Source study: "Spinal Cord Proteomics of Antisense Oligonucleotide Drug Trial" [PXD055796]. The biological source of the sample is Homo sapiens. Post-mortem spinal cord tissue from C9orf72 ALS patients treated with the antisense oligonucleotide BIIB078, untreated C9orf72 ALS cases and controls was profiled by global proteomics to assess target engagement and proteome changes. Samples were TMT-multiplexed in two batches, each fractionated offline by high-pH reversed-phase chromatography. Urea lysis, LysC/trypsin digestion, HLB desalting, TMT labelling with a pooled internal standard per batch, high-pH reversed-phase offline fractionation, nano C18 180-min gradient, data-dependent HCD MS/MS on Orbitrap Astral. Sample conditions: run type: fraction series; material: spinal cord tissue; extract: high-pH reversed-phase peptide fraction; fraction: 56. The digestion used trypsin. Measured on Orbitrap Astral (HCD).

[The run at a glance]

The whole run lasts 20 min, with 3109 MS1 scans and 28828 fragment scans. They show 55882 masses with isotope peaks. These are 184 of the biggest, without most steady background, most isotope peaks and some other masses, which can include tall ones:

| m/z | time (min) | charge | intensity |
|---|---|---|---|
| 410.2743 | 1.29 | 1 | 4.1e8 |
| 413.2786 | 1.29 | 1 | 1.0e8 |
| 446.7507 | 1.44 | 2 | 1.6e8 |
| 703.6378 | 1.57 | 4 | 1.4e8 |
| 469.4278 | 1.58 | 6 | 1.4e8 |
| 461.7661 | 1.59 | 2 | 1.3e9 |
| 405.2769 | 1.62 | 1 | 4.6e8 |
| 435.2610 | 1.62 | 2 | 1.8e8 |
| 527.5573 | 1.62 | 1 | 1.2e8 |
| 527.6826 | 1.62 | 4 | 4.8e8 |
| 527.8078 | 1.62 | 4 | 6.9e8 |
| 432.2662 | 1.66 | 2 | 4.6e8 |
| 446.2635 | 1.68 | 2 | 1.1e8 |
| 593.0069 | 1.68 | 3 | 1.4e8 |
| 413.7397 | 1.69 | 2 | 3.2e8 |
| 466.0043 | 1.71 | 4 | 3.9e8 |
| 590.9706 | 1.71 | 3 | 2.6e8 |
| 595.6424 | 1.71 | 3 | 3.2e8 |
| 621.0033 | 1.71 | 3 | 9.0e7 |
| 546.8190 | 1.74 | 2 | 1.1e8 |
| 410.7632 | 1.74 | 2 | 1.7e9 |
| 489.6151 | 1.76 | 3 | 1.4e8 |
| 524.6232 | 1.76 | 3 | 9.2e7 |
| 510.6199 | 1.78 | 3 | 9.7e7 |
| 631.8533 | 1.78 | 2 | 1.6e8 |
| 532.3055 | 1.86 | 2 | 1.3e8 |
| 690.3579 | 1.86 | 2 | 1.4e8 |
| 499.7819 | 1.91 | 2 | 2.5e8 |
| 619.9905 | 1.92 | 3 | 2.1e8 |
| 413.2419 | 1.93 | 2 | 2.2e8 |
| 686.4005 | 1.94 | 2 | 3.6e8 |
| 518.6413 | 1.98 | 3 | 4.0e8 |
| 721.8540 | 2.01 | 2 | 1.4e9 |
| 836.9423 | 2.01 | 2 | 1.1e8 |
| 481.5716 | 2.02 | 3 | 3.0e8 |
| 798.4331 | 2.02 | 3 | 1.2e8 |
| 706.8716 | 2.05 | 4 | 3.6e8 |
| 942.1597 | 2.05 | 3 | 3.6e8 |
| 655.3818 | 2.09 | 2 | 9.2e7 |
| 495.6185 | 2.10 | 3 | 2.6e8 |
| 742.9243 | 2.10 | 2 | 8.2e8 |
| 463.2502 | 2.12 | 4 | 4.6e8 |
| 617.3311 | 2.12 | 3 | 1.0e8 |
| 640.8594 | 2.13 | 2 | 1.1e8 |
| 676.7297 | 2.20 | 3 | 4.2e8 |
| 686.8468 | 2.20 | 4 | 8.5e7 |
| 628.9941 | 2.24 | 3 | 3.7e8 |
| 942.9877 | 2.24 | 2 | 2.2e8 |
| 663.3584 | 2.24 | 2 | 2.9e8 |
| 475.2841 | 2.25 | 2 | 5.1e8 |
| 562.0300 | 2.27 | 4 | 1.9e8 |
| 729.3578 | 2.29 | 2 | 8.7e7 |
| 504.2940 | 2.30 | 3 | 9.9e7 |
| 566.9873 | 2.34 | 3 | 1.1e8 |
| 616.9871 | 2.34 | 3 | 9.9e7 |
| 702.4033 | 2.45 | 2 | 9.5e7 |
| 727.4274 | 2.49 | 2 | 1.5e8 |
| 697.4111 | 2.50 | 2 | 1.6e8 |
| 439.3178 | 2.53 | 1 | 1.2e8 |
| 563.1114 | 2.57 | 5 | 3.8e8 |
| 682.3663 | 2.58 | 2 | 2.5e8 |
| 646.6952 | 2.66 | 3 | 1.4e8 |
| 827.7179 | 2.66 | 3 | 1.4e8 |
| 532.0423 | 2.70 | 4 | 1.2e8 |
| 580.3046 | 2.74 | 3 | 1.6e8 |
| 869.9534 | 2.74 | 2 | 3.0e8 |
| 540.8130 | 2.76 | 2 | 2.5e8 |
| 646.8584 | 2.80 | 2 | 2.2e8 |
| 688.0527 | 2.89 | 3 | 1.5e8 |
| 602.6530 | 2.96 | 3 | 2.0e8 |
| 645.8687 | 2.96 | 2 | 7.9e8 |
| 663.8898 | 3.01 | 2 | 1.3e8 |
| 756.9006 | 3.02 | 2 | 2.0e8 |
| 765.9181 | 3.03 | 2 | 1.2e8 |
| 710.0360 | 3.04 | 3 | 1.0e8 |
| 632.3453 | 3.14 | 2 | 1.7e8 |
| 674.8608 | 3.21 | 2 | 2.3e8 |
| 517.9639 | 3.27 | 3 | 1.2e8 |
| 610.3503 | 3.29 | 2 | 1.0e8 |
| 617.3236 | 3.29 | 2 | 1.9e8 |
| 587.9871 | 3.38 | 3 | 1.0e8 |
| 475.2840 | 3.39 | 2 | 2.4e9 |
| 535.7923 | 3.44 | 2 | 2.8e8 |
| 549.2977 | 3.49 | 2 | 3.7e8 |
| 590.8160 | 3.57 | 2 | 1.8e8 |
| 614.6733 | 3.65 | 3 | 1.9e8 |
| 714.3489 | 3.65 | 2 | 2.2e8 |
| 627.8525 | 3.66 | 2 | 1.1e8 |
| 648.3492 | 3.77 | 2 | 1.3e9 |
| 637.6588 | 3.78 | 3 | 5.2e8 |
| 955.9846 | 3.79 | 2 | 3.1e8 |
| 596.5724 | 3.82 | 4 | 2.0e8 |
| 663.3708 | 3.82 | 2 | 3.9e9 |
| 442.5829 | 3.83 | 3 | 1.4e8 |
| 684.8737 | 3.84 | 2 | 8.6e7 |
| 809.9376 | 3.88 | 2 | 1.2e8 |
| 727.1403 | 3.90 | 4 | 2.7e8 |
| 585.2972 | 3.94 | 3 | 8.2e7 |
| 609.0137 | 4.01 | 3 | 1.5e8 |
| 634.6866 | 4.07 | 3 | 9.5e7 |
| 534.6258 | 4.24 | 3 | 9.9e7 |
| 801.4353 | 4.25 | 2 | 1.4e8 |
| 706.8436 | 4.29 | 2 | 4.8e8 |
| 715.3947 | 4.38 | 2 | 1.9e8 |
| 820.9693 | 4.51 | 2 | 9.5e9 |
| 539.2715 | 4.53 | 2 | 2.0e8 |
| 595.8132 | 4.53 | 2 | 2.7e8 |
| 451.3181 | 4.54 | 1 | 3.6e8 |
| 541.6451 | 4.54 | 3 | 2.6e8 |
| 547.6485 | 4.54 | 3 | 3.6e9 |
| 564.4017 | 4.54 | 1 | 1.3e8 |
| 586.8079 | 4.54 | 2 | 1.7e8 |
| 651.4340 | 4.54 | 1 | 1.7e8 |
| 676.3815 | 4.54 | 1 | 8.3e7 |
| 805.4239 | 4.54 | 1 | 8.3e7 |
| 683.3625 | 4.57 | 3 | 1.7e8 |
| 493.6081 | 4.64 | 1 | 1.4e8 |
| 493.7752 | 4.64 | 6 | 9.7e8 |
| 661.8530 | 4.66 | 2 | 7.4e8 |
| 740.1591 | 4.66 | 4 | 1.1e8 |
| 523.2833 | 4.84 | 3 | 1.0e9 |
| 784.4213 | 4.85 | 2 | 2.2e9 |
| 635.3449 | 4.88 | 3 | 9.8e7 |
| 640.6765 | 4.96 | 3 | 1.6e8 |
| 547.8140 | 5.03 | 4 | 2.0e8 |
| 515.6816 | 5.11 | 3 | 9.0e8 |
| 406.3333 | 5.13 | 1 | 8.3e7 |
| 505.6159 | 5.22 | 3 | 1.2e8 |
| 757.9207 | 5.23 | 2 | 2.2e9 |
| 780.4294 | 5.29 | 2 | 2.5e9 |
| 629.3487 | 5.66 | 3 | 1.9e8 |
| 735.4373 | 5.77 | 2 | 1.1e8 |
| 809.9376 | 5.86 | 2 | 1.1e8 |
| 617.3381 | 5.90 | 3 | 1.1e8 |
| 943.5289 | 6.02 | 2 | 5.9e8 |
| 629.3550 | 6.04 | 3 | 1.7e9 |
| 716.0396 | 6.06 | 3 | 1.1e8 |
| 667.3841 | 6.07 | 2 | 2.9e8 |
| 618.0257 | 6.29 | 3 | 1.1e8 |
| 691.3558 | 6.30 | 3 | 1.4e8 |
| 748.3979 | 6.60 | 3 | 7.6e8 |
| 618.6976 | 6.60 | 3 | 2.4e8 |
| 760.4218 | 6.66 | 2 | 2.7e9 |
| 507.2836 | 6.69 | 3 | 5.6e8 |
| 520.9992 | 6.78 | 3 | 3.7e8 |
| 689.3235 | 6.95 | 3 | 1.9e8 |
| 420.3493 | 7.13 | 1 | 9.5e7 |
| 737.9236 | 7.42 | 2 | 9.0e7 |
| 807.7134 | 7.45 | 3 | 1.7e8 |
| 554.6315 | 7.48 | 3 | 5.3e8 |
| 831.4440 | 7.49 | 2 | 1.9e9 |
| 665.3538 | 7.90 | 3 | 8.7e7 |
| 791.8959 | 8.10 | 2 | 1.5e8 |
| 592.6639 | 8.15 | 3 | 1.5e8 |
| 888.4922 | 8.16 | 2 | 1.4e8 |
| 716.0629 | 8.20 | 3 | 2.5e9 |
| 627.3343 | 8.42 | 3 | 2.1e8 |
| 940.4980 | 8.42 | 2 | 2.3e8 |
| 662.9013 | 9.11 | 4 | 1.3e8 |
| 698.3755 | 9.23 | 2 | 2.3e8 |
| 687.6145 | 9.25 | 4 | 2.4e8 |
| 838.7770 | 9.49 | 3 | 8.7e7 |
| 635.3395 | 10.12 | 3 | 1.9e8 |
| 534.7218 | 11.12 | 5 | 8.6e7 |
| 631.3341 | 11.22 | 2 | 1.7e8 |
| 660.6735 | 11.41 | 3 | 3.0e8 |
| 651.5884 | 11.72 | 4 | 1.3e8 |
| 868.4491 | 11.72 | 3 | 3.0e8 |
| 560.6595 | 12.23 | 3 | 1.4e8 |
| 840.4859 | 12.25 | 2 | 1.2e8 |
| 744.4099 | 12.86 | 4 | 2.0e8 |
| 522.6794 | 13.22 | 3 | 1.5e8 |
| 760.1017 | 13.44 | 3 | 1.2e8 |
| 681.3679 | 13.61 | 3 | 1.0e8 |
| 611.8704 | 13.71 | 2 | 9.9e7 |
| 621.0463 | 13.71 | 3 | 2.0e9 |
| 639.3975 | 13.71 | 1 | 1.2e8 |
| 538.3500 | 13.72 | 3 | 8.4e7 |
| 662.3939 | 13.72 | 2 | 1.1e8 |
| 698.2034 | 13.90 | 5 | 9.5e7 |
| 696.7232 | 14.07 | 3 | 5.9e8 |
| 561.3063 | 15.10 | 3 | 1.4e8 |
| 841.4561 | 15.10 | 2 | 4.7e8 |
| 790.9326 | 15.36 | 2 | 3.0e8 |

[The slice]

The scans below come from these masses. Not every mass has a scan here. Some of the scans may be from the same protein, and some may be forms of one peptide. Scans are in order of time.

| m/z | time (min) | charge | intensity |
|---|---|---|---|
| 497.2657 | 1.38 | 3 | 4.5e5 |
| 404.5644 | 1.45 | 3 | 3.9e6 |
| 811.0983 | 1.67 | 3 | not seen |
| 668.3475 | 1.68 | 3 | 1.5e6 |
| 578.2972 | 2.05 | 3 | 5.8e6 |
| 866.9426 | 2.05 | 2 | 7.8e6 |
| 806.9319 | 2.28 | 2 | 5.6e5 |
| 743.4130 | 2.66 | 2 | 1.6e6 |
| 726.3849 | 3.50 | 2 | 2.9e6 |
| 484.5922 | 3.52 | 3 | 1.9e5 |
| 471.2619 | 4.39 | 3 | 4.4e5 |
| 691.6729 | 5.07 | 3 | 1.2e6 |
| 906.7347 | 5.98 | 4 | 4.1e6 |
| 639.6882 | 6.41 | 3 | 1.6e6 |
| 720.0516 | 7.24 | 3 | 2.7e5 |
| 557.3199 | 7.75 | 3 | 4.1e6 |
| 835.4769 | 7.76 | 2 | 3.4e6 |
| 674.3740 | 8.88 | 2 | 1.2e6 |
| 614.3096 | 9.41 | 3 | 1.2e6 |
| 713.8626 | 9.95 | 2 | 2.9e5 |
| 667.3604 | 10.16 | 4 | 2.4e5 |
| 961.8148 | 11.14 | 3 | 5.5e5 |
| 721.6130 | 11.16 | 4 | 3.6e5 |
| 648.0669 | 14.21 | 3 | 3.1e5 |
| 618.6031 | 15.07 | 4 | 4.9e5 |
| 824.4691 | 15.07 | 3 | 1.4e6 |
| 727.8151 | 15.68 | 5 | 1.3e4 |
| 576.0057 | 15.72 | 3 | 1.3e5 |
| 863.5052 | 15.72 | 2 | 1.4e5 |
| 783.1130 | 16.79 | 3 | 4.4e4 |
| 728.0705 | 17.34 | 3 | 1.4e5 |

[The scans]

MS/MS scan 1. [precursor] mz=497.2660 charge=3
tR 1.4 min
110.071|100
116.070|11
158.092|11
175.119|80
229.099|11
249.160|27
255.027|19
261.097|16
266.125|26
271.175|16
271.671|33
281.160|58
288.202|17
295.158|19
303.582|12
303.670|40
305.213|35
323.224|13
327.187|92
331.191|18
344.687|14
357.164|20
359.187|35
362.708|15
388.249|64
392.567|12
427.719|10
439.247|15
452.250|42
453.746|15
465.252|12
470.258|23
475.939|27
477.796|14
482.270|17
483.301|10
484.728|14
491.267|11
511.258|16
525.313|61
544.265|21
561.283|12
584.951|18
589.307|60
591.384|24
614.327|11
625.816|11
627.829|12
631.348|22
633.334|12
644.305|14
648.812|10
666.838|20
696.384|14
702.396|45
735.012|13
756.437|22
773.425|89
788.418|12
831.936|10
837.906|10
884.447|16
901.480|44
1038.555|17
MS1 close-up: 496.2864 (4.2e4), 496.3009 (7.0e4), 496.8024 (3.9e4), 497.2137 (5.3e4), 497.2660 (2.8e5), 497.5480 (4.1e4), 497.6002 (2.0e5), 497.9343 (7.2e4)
Potential peptides:
1. (tmtpro)-M(ox)HQAAQNTIR, probability 0.99
Marked peaks: 110.07 imm. H, 773.43 y7, 175.12 y1, 525.31 b2-CH4SO, 589.31 b2, 702.40 y6, 901.48 y8, 452.25 b1, 359.19 b3^2, 305.21 whole tag, 266.13 int(HQ), 631.35 y5, 295.16 b2^2, 1038.56 y9, 288.20 y2, 271.18 y2-NH3, 511.26 y9-NH3^2, 884.45 y8-NH3, 788.42 b4, 491.27 prec-H2O^3, 158.09 y1-NH3, 614.33 y5-NH3

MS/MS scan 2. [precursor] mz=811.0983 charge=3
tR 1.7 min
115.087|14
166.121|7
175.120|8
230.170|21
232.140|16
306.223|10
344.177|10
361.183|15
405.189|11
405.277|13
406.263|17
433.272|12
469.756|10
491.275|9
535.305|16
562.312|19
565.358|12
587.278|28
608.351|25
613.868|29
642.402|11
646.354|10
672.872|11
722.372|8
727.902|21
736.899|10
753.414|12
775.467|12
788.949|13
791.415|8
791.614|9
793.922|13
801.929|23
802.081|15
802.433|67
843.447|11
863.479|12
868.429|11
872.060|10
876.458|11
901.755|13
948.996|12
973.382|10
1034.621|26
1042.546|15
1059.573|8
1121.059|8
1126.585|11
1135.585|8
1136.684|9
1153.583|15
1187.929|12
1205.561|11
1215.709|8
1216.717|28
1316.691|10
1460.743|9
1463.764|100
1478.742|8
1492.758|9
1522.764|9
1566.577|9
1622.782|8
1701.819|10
Potential peptides:
1. (tmtpro)-TEPNSQEDK(tmtpro)NDGGK(tmtpro), probability 0.90
Marked peaks: 613.87 y6^2, 406.26 b1, 535.31 b2, 565.36 y3, 949.00 y12^2, 876.46 b10^2, 1205.56 b8, 843.45 y10^2, 791.42 y9-NH3^2

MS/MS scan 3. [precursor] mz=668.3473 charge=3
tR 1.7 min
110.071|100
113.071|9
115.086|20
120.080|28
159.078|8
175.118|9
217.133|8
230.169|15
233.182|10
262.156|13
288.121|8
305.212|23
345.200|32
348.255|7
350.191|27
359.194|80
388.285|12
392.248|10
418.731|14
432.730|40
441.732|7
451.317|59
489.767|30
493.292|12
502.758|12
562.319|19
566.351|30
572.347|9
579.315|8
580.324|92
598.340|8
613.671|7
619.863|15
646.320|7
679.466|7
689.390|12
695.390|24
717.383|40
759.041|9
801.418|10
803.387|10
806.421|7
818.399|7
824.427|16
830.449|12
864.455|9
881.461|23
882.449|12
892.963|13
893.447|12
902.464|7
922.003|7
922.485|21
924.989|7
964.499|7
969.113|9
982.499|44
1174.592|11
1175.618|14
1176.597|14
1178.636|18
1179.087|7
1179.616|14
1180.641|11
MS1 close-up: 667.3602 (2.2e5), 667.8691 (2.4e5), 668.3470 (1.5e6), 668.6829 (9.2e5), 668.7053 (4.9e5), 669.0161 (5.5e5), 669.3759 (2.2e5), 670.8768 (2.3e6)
Potential peptides:
1. (tmtpro)-STSHFRTGEEDK(tmtpro) as its M+1 isotope, probability 0.90
Marked peaks: 110.07 imm. H, 580.32 b3, 359.19 b4^2, 451.32 y1, 982.50 y6, 717.38 b4, 432.73 b5^2, 566.35 y2, 120.08 imm. F, 350.19 b4-H2O^2, 695.39 y3, 305.21 whole tag, 881.46 y5, 562.32 b3-H2O, 1178.64 b8, 824.43 y4, 493.29 b2, 689.39 a4, 392.25 b1, 864.46 b5, 288.12 int(TGE), 159.08 int(TG), 964.50 y6-H2O, 806.42 y4-H2O

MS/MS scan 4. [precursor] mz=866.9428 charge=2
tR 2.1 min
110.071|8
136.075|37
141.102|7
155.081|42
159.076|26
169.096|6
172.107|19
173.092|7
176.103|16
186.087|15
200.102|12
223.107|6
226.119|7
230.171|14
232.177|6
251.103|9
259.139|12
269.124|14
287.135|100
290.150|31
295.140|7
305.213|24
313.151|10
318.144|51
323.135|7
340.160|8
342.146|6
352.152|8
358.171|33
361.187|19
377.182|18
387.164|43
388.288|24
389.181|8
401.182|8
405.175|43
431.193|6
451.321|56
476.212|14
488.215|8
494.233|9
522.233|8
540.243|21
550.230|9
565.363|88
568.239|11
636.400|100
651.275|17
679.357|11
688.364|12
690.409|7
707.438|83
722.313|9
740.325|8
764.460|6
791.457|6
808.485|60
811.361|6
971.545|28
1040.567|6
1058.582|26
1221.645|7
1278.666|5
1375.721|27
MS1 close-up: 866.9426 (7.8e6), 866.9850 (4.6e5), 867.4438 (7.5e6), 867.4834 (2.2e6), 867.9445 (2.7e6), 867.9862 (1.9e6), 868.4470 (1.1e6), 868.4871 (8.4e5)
Potential peptides:
1. TGQAPGYSYTAANK(tmtpro), probability 0.99
Marked peaks: 636.40 y3, 287.14 b3, 565.36 y2, 707.44 y4, 808.49 y5, 451.32 y1, 318.14 int(PGY), 405.18 int(PGYS), 155.08 int(PG), 136.08 imm. Y, 358.17 b4, 971.55 y6, 1375.72 y10, 1058.58 y7, 159.08 b2, 305.21 whole tag, 172.11 int(QA-CO), 186.09 int(GQ), 269.12 b3-H2O, 688.36 y10^2, 200.10 int(QA), 259.14 a3, 568.24 int(PGYSY), 679.36 y10-H2O^2, 494.23 b6-H2O, 251.10 int(YS), 389.18 int(APGY), 340.16 b4-H2O, 352.15 int(SYT), 226.12 int(APG), 173.09 int(TA), 1221.65 y8, 141.10 int(AP-CO), 690.41 y4-NH3, 791.46 y5-NH3, 169.10 int(AP), 1040.57 y7-H2O, 223.11 int(YS-CO), 1278.67 y9

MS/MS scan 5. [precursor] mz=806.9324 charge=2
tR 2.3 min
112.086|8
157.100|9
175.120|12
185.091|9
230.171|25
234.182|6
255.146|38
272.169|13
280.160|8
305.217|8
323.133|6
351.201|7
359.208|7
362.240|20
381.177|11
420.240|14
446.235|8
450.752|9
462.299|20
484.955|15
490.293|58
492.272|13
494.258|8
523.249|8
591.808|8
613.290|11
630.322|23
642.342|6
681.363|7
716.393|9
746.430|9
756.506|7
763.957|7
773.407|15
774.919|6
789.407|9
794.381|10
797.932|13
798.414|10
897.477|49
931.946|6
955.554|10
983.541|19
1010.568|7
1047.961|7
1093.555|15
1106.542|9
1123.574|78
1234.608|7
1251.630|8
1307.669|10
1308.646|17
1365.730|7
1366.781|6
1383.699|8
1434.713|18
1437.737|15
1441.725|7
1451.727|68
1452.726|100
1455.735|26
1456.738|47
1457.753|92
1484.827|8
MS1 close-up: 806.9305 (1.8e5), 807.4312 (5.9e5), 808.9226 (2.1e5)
Potential peptides:
1. (tmtpro)-GQPEGPLPSSSPR, probability 0.99
Marked peaks: 1123.57 y11, 490.29 b2, 897.48 y9, 255.15 y2-NH3, 630.32 y6, 462.30 a2, 362.24 b1, 983.54 b7, 773.41 b5, 797.93 prec-H2O^2, 272.17 y2, 175.12 y1, 381.18 int(PEGP), 613.29 y6-NH3, 798.41 prec-NH3^2, 955.55 a7, 1106.54 y11-NH3, 716.39 b4, 494.26 int(PEGPL), 1251.63 y12, 446.24 y4, 112.09 imm. R-NH3, 1234.61 y12-NH3, 359.21 y3

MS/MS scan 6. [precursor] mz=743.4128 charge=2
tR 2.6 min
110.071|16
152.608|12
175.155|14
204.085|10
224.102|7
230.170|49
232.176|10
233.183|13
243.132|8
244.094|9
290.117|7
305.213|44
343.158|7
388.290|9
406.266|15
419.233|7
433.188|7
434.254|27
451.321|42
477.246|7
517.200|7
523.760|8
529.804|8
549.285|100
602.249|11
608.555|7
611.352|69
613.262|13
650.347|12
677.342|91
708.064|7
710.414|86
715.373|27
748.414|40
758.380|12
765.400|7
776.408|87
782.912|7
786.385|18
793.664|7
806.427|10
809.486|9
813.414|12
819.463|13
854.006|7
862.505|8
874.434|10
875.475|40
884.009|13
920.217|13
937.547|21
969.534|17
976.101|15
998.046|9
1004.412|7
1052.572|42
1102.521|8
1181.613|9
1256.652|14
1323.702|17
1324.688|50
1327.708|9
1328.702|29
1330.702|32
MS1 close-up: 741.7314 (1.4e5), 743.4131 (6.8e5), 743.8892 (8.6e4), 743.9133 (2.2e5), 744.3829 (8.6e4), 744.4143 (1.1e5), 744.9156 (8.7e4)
Potential peptides:
1. (tmtpro)-EDQVVC(cam)K(tmtpro), probability 0.99
Marked peaks: 549.29 b2, 677.34 b3, 776.41 b4, 710.41 y3, 611.35 y2, 305.21 whole tag, 451.32 y1, 1052.57 y6, 748.41 a4, 875.48 b5, 434.25 b1, 937.55 y5, 406.27 a1, 244.09 int(DQ), 809.49 y4

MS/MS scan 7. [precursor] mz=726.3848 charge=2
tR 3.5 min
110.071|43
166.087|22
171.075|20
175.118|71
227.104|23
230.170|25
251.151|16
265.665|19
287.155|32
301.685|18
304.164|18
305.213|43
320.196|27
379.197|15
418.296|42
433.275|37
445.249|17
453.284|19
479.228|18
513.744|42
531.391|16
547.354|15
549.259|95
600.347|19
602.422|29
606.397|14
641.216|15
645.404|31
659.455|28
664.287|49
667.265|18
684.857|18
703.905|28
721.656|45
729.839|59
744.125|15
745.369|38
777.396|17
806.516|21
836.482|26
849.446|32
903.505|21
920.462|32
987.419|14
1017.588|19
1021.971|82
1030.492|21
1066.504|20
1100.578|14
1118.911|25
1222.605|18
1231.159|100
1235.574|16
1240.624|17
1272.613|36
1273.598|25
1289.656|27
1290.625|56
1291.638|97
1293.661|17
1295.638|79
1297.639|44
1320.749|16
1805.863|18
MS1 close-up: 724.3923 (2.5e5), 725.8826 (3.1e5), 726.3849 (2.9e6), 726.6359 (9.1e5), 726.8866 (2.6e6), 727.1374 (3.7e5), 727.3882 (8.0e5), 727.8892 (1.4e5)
Potential peptides:
1. (tmtpro)-LLAGEDGTSER, probability 0.99
Marked peaks: 549.26 y5, 175.12 y1, 664.29 y6, 305.21 whole tag, 418.30 b1, 602.42 b3, 903.51 b6, 304.16 y2

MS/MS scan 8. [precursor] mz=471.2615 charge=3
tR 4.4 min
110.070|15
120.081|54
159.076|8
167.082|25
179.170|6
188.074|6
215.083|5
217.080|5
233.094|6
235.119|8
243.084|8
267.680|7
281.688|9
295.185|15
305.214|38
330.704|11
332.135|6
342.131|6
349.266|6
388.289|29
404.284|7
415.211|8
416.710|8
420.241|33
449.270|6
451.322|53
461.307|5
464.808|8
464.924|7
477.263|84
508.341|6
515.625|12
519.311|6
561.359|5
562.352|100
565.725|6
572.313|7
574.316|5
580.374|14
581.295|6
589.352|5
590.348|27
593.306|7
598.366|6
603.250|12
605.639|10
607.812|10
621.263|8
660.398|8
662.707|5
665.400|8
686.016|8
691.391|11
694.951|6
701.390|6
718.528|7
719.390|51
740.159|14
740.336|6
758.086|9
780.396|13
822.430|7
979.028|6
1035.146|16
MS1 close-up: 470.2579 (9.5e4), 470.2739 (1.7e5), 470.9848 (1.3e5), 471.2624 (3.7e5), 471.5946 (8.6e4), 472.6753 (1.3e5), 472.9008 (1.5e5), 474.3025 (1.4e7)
Potential peptides:
1. (tmtpro)-DGLEME(-h2o)K(tmtpro), probability 0.80
2. (tmtpro)-DGLE(-h2o)MEK(tmtpro), probability 0.05
3. other, probability 0.15
Marked peaks, assuming the first: 562.35 y2, 477.26 b2, 451.32 y1, 719.39 b4, 305.21 whole tag, 420.24 b1, 590.35 b3, 691.39 a4, 822.43 y4, 449.27 a2

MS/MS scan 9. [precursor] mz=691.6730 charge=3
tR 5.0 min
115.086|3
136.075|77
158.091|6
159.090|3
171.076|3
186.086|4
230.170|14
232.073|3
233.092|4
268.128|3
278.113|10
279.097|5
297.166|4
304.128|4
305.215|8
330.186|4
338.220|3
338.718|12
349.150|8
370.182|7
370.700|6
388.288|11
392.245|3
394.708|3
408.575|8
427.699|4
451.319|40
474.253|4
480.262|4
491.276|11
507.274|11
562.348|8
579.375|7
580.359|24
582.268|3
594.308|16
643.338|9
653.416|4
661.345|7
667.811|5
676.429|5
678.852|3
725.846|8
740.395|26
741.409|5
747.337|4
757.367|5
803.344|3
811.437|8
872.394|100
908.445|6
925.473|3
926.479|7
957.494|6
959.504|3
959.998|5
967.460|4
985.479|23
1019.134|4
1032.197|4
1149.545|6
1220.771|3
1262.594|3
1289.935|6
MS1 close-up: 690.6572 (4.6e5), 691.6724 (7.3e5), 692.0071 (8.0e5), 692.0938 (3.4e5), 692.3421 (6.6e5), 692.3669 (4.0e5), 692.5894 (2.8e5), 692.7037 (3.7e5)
Potential peptides:
1. (tmtpro)-SDSYDIYNAC(cam)EK(tmtpro), probability 0.99
Marked peaks: 872.39 b5, 136.08 imm. Y, 451.32 y1, 740.40 y3, 580.36 y2, 985.48 b6, 594.31 b3, 507.27 b2, 278.11 int(YN), 305.22 whole tag, 811.44 y4, 349.15 int(YNA), 562.35 y2-H2O, 158.09 int(NA-CO), 370.70 y3^2, 908.45 y5-NH3, 757.37 b4, 279.10 int(YD), 186.09 int(NA), 967.46 b6-H2O, 392.25 b1, 1262.59 b8, 925.47 y5, 232.07 int(AC(cam))

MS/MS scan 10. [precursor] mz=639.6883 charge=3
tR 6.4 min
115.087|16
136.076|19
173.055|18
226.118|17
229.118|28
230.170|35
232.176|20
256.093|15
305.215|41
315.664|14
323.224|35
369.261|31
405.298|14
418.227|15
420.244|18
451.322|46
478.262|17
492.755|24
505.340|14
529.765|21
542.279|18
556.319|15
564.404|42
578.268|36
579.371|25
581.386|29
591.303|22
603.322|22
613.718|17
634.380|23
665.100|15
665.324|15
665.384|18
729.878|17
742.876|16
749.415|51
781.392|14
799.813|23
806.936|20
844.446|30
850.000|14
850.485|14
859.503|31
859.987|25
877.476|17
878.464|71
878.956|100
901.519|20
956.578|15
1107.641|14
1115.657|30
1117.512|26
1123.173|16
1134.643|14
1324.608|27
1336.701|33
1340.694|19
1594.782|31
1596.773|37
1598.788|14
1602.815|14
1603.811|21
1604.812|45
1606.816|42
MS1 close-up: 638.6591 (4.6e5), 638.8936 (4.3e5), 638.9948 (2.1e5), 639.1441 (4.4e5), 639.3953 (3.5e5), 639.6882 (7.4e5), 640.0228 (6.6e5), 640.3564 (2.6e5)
Potential peptides:
1. (tmtpro)-DGNIQEGDVVLK(tmtpro) with a sodium ion in place of a proton (+21.982 Da); the site is not settled, probability 0.40
2. other, probability 0.60
Marked peaks: 749.42 y11^2, 451.32 y1, 564.40 y2, 305.22 whole tag, 591.30 b3, 420.24 b1, 956.58 y6

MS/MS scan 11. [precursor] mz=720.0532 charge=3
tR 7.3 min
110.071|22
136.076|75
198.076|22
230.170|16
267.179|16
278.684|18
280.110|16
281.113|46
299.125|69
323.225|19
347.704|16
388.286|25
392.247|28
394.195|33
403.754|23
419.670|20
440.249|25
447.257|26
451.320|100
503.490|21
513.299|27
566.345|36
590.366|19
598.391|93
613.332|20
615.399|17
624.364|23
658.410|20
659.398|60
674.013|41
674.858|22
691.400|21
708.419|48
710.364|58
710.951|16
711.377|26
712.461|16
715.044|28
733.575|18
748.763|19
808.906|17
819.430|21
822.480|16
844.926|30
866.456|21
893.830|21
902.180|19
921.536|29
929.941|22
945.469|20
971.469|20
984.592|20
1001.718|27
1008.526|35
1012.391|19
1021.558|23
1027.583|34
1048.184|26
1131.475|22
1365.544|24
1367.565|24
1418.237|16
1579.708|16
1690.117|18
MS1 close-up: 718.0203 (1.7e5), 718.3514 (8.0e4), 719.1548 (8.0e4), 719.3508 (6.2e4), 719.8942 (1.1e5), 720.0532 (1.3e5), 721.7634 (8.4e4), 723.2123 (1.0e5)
Potential peptides:
1. (tmtpro)-SPGLYAIEEGEQEK(tmtpro), probability 0.90
Marked peaks: 451.32 y1, 136.08 imm. Y, 659.40 b4, 708.42 y3, 392.25 b1, 691.40 y3-NH3, 822.48 b5

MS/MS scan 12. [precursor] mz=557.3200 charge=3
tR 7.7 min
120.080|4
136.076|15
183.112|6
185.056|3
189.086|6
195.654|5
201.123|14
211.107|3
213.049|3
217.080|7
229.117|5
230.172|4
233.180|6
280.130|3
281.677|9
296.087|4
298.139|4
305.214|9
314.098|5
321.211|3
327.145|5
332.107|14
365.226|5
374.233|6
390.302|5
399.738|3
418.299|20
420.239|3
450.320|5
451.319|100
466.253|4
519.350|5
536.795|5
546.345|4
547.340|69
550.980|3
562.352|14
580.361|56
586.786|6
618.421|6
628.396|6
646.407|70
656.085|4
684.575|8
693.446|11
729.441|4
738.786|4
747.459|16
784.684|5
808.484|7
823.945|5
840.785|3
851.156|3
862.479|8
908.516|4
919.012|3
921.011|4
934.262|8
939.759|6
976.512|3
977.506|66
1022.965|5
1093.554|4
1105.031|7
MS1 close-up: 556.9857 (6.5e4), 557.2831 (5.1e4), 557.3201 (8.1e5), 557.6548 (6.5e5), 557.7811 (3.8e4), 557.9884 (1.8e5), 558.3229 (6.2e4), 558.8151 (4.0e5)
Potential peptides:
1. (tmtpro)-LEVTDDLEK(tmtpro), probability 0.99
Marked peaks: 451.32 y1, 646.41 b3, 547.34 b2, 977.51 b6, 580.36 y2, 418.30 b1, 747.46 b4, 201.12 int(VT), 562.35 y2-H2O, 332.11 int(TDD), 693.45 y3, 305.21 whole tag, 281.68 y2-H2O^2, 862.48 b5, 808.48 y4, 217.08 int(TD), 618.42 a3, 628.40 b3-H2O, 183.11 int(VT-H2O), 189.09 int(TD-CO), 314.10 int(TDD-H2O), 229.12 int(EV), 519.35 a2, 390.30 a1, 729.44 b4-H2O, 211.11 int(EV-H2O)

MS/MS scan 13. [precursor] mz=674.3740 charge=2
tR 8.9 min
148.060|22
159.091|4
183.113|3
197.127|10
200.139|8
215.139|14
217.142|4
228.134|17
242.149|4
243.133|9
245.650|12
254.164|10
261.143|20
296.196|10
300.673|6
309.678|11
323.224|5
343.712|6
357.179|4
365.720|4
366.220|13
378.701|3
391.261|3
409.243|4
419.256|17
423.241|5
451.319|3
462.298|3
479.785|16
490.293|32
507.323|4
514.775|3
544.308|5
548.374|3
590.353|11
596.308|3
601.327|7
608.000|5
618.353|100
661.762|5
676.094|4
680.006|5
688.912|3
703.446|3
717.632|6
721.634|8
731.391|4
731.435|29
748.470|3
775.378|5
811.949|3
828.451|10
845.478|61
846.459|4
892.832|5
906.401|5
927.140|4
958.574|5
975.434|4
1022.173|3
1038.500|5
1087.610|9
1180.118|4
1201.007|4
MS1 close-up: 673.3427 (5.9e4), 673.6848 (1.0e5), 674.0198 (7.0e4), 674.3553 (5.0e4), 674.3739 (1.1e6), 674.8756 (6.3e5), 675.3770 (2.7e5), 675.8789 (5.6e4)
Potential peptides:
1. (tmtpro)-NAQLNIELE, probability 0.99
Marked peaks: 618.35 b3, 845.48 b5, 490.29 b2, 731.44 b4, 148.06 y1, 261.14 y2, 228.13 int(LN), 419.26 b1, 590.35 a3, 828.45 b5-NH3, 243.13 y2-H2O, 1087.61 b7, 200.14 int(LN-CO), 601.33 b3-NH3, 242.15 int(QL), 703.45 a4, 462.30 a2, 391.26 a1

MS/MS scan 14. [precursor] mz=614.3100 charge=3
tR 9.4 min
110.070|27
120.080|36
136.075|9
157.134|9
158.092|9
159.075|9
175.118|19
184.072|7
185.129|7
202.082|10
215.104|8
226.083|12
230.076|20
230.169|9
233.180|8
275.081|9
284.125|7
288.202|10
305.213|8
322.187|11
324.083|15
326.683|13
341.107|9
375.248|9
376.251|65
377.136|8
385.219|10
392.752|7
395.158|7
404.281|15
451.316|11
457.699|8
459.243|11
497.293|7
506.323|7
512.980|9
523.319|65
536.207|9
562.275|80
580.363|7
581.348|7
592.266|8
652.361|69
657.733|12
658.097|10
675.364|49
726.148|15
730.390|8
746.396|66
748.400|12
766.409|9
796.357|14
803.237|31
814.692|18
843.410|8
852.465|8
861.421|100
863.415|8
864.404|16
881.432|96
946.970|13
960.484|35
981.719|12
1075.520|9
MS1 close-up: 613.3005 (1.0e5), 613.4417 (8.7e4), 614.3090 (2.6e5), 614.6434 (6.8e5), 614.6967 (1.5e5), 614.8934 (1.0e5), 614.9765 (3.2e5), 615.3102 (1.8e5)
Potential peptides:
1. (tmtpro)-AFENDVDALC(cam)NLR, probability 0.99
Marked peaks: 861.42 y7, 881.43 b5, 562.28 y4, 652.36 b3, 746.40 y6, 523.32 b2, 376.25 b1, 675.36 y5, 120.08 imm. F, 960.48 y8, 230.08 int(ND), 175.12 y1, 864.40 b5-NH3, 748.40 b4-H2O, 385.22 y3-NH3, 202.08 int(ND-CO), 288.20 y2, 275.08 int(C(cam)N), 158.09 y1-NH3, 1075.52 y9, 157.13 int(AL-CO), 766.41 b4, 215.10 int(DV), 305.21 whole tag, 863.42 b5-H2O, 843.41 y7-H2O, 185.13 int(AL)

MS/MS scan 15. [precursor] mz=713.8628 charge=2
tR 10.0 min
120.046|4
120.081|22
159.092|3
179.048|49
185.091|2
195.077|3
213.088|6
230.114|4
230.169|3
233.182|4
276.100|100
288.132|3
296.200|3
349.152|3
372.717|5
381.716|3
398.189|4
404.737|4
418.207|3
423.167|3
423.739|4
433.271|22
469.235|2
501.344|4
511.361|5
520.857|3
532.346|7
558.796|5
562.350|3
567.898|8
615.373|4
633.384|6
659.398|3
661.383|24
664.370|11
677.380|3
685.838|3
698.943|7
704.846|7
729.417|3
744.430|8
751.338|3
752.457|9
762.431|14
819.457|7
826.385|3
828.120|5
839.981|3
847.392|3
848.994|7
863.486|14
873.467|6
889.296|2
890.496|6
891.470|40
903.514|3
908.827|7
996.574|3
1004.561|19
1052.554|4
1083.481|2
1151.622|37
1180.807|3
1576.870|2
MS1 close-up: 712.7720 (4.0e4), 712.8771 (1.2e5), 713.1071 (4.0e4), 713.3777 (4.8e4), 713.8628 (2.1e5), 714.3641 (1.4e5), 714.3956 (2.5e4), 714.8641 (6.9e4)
Potential peptides:
1. (tmtpro)-QVETELFPC(cam), probability 0.99
Marked peaks: 276.10 y2, 179.05 y1, 891.47 b5, 1151.62 b7, 661.38 b3, 120.08 imm. F, 433.27 b1, 1004.56 b6, 762.43 b4, 633.38 a3, 873.47 b5-H2O, 423.17 y3

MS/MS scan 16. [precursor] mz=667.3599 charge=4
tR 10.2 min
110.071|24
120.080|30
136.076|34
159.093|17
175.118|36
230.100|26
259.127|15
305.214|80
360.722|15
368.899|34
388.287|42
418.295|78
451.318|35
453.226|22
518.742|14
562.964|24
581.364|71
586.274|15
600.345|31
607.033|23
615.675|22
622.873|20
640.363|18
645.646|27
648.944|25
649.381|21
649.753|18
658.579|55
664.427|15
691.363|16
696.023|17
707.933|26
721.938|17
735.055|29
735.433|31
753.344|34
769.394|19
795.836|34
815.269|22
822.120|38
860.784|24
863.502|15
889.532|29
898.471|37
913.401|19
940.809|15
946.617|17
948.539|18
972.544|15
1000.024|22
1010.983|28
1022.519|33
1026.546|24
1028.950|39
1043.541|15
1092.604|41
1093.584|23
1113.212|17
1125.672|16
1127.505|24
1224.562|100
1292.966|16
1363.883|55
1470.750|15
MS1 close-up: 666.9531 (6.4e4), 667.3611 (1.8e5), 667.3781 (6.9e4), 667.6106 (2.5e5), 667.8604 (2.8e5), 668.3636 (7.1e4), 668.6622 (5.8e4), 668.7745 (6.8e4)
Potential peptides:
1. (tmtpro)-LYPGQFK(tmtpro)PTIC(cam)HYFMR, probability 0.99
Marked peaks: 1224.56 y9, 305.21 whole tag, 418.30 b1, 581.36 b2, 175.12 y1, 753.34 y5, 136.08 imm. Y, 735.43 b4, 120.08 imm. F, 110.07 imm. H, 1127.51 y8, 453.23 y3, 948.54 b11-H2O^2, 721.94 b7^2, 696.02 y14^3, 1043.54 y14^2, 863.50 b5

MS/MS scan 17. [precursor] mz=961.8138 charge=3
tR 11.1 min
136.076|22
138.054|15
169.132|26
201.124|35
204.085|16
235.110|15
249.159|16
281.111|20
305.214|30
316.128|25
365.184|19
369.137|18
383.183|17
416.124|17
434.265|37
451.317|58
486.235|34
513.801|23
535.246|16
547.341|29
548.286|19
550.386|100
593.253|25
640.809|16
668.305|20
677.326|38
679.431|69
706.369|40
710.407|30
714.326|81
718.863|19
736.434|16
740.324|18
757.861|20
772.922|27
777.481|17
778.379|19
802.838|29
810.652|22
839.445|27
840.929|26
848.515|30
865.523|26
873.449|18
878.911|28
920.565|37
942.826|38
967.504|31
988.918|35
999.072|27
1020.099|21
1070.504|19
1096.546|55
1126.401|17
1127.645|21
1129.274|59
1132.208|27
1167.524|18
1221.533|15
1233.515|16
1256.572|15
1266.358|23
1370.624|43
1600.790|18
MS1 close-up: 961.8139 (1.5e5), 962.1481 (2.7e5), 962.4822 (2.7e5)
Potential peptides:
1. (tmtpro)-ELYEQEC(cam)NGETVVYWEVK(tmtpro), probability 0.99
Marked peaks: 550.39 y2, 679.43 y3, 451.32 y1, 1096.55 b6, 1370.62 b8, 434.27 b1, 967.50 b5, 710.41 b3, 305.21 whole tag, 547.34 b2, 839.45 b4, 865.52 y4, 136.08 imm. Y, 1127.65 y6, 548.29 int(VVYW), 1256.57 b7

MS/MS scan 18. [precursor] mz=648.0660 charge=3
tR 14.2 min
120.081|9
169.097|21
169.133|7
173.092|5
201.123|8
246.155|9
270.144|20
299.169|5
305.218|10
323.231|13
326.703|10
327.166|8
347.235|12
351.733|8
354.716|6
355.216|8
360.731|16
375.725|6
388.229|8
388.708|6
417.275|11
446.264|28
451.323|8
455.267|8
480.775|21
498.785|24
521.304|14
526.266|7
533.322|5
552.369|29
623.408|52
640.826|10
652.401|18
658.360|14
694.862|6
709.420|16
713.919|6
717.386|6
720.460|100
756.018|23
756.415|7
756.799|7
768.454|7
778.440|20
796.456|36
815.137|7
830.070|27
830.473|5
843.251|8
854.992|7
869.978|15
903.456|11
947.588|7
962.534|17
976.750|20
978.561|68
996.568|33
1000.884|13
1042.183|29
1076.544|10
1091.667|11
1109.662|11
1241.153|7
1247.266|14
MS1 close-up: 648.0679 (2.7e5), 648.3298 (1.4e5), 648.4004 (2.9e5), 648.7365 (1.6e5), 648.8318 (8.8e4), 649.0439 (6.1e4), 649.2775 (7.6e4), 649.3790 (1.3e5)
Potential peptides:
1. (tmtpro)-SFLGSLSLLPATK(tmtpro), probability 0.99
Marked peaks: 720.46 y4, 978.56 b7-H2O, 623.41 y3, 796.46 b5, 996.57 b7, 552.37 y2, 169.10 int(PA), 270.14 int(PAT), 778.44 b5-H2O, 652.40 b3, 709.42 b4, 360.73 y4^2, 521.30 b2-H2O, 1109.66 b8, 417.28 y5^2, 120.08 imm. F, 201.12 int(SL), 451.32 y1, 351.73 y4-H2O^2, 173.09 int(AT)

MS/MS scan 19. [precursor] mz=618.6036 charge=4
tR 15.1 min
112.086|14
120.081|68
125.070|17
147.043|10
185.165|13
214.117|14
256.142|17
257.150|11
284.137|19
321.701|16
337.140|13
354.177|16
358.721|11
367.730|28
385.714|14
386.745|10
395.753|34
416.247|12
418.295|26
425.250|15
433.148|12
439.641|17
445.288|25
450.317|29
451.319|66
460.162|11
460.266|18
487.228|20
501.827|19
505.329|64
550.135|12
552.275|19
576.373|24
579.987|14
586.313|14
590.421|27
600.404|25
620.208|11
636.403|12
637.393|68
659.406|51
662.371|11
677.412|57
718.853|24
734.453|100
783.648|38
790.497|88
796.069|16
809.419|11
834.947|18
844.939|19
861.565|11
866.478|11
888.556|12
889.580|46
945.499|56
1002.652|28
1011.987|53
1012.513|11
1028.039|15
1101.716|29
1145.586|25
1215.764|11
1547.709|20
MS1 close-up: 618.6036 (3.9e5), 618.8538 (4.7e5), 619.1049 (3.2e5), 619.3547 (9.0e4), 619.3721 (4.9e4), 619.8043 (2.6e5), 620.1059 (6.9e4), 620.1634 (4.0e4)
Potential peptides:
1. (tmtpro)-GLTTLVLVNSAC(cam)GFPWK(tmtpro), probability 0.99
Marked peaks: 734.45 y3, 790.50 b5, 637.39 y2, 120.08 imm. F, 451.32 y1, 677.41 b4, 659.41 b4-H2O, 889.58 b6, 1101.72 b8, 367.73 y3^2, 1002.65 b7, 576.37 b3, 284.14 int(PW), 256.14 int(PW-CO), 214.12 int(VN), 433.15 int(NSAC(cam)), 1215.76 b9

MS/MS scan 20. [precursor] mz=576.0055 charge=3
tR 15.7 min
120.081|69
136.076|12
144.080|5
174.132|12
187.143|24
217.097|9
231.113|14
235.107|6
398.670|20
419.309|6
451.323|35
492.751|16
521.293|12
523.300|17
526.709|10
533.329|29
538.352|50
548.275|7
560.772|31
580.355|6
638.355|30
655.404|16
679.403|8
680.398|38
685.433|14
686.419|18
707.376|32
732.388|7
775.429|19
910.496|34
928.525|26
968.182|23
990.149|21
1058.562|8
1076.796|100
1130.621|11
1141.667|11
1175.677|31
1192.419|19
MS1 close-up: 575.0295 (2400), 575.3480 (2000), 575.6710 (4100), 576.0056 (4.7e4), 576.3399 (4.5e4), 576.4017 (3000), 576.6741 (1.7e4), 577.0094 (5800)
Potential peptides:
1. (tmtpro)-LDFFTIFSK(tmtpro), probability 0.99
Marked peaks: 120.08 imm. F, 538.35 y2, 680.40 b3, 451.32 y1, 910.50 b5-H2O, 1175.68 y7-H2O, 533.33 b2, 928.53 b5, 685.43 y3

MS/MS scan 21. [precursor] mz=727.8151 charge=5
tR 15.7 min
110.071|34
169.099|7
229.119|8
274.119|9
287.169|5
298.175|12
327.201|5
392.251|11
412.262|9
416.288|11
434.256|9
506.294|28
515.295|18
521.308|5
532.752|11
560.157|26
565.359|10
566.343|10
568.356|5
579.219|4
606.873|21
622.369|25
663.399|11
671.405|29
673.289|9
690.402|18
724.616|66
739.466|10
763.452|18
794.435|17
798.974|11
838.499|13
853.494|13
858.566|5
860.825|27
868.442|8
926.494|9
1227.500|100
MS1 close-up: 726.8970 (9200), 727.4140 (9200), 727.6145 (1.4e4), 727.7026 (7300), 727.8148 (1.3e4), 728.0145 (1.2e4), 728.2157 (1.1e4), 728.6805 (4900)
Potential peptides: no peptide assigned

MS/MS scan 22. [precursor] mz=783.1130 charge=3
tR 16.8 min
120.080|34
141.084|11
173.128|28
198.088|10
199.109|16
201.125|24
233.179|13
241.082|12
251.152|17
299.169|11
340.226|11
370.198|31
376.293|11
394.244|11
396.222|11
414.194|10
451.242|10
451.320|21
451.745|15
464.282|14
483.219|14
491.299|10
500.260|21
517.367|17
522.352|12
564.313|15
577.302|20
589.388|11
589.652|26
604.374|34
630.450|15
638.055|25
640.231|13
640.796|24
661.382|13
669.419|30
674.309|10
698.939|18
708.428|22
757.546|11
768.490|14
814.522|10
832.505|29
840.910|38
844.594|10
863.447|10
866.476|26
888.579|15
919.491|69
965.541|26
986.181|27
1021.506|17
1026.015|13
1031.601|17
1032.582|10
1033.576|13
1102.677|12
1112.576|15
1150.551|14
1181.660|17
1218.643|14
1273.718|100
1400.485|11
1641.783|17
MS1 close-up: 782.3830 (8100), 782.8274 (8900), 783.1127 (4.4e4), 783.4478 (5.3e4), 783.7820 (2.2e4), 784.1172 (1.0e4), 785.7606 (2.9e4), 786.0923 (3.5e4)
Potential peptides:
1. (tmtpro)-WISNGGLADIFTVFAK(tmtpro), probability 0.99
Marked peaks: 919.49 b6, 604.37 b2, 120.08 imm. F, 669.42 y3, 451.32 y1, 1218.64 b9, 768.49 y4, 1033.58 b7 13C, 522.35 y2, 299.17 int(GGLA), 1032.58 b7, 491.30 b1

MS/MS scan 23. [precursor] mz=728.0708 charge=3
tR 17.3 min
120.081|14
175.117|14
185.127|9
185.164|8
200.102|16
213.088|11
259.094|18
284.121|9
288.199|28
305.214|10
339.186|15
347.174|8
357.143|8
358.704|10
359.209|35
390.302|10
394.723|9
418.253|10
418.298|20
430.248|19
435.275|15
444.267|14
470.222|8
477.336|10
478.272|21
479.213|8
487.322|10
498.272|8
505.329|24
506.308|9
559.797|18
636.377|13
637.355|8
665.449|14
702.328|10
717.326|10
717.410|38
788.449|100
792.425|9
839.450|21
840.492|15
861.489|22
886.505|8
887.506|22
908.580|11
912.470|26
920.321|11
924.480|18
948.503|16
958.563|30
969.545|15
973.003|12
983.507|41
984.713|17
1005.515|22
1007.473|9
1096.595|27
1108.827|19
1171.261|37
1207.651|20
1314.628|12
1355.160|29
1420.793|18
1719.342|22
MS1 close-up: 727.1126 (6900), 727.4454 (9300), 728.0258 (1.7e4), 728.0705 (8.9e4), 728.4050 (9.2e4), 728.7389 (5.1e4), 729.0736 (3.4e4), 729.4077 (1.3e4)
Potential peptides:
1. (tmtpro)-LSPDAVAQLAFQMAFLR, probability 0.99
Marked peaks: 788.45 b5, 983.51 y8, 717.41 b4, 958.56 b7, 288.20 y2, 1096.60 y9, 912.47 y7, 505.33 b2, 887.51 b6, 839.45 y15^2, 418.30 b1, 1207.65 y10-NH3, 200.10 int(AQ), 435.28 y3, 120.08 imm. F, 175.12 y1, 213.09 int(PD), 477.34 a2, 418.25 y3-NH3, 305.21 whole tag, 390.30 a1, 487.32 b2-H2O, 284.12 int(PDA), 506.31 y4, 185.13 int(LA), 637.36 y5, 347.17 int(AFQ)

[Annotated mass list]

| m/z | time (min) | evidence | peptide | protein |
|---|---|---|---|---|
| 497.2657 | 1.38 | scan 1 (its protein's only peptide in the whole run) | (tmtpro)-M(ox)HQAAQNTIR | BBIP1 (rests on one peptide) |
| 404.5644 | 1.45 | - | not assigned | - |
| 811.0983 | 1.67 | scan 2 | (tmtpro)-TEPNSQEDK(tmtpro)NDGGK(tmtpro) | LIMCH1 |
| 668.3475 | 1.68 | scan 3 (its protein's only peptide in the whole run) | (tmtpro)-STSHFRTGEEDK(tmtpro) as its M+1 isotope | SMAP (rests on one peptide) |
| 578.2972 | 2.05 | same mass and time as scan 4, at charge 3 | TGQAPGYSYTAANK(tmtpro) | CYCS |
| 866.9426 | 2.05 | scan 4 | TGQAPGYSYTAANK(tmtpro) | CYCS |
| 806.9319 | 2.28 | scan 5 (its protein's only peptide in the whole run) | (tmtpro)-GQPEGPLPSSSPR | TSC2 (rests on one peptide) |
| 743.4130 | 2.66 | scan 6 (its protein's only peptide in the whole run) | (tmtpro)-EDQVVC(cam)K(tmtpro) | CD5L (rests on one peptide) |
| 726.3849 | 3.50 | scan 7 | (tmtpro)-LLAGEDGTSER | LIMCH1 |
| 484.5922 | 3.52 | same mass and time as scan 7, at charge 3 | (tmtpro)-LLAGEDGTSER | LIMCH1 |
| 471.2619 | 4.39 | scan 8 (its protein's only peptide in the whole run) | (tmtpro)-DGLEME(-h2o)K(tmtpro) (site uncertain) | TPT1 (rests on one peptide) |
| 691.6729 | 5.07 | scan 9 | (tmtpro)-SDSYDIYNAC(cam)EK(tmtpro) | NAMPT |
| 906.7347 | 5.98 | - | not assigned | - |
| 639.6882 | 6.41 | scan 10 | (tmtpro)-DGNIQEGDVVLK(tmtpro) with a sodium ion in place of a proton (+21.982 Da) (unlocalised) (only a guess) | TJP1, if the peptide is right |
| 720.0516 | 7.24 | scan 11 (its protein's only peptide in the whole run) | (tmtpro)-SPGLYAIEEGEQEK(tmtpro) | NRDE2 (rests on one peptide) |
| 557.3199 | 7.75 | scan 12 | (tmtpro)-LEVTDDLEK(tmtpro) | PPM1A |
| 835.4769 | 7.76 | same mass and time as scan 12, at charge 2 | (tmtpro)-LEVTDDLEK(tmtpro) | PPM1A |
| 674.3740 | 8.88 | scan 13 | (tmtpro)-NAQLNIELE | NAMPT |
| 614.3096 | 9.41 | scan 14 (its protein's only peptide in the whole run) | (tmtpro)-AFENDVDALC(cam)NLR | PCCB (rests on one peptide) |
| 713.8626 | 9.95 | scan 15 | (tmtpro)-QVETELFPC(cam) | AKR7A2 (or a close relative) |
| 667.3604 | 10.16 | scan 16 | (tmtpro)-LYPGQFK(tmtpro)PTIC(cam)HYFMR | SIRT2 |
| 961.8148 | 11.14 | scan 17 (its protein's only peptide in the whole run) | (tmtpro)-ELYEQEC(cam)NGETVVYWEVK(tmtpro) | PCTP (rests on one peptide) |
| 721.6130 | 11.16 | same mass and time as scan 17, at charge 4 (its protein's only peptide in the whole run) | (tmtpro)-ELYEQEC(cam)NGETVVYWEVK(tmtpro) | PCTP (rests on one peptide) |
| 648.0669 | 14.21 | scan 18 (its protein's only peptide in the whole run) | (tmtpro)-SFLGSLSLLPATK(tmtpro) | ACAT1 (rests on one peptide) |
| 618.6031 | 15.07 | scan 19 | (tmtpro)-GLTTLVLVNSAC(cam)GFPWK(tmtpro) | FAM120B |
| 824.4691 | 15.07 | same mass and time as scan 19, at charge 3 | (tmtpro)-GLTTLVLVNSAC(cam)GFPWK(tmtpro) | FAM120B |
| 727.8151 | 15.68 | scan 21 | not assigned | - |
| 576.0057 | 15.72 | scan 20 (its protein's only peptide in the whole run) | (tmtpro)-LDFFTIFSK(tmtpro) | SRPRA (rests on one peptide) |
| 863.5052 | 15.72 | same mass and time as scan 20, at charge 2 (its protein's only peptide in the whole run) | (tmtpro)-LDFFTIFSK(tmtpro) | SRPRA (rests on one peptide) |
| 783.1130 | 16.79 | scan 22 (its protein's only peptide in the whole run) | (tmtpro)-WISNGGLADIFTVFAK(tmtpro) | ACADVL (rests on one peptide) |
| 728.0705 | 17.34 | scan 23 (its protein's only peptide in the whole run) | (tmtpro)-LSPDAVAQLAFQMAFLR | CPT2 (rests on one peptide) |

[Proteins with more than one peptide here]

- Scans 2 and 7: 2 peptides of LIM and calponin homology domains-containing protein 1 (LIMCH1, Q9UPQ0). These scans cover residues 395-405 and 633-646 of its 1083 residues.
- Scans 9 and 13: 2 peptides of Nicotinamide phosphoribosyltransferase (NAMPT, P43490). These scans cover residues 278-289 and 479-487 of its 491 residues.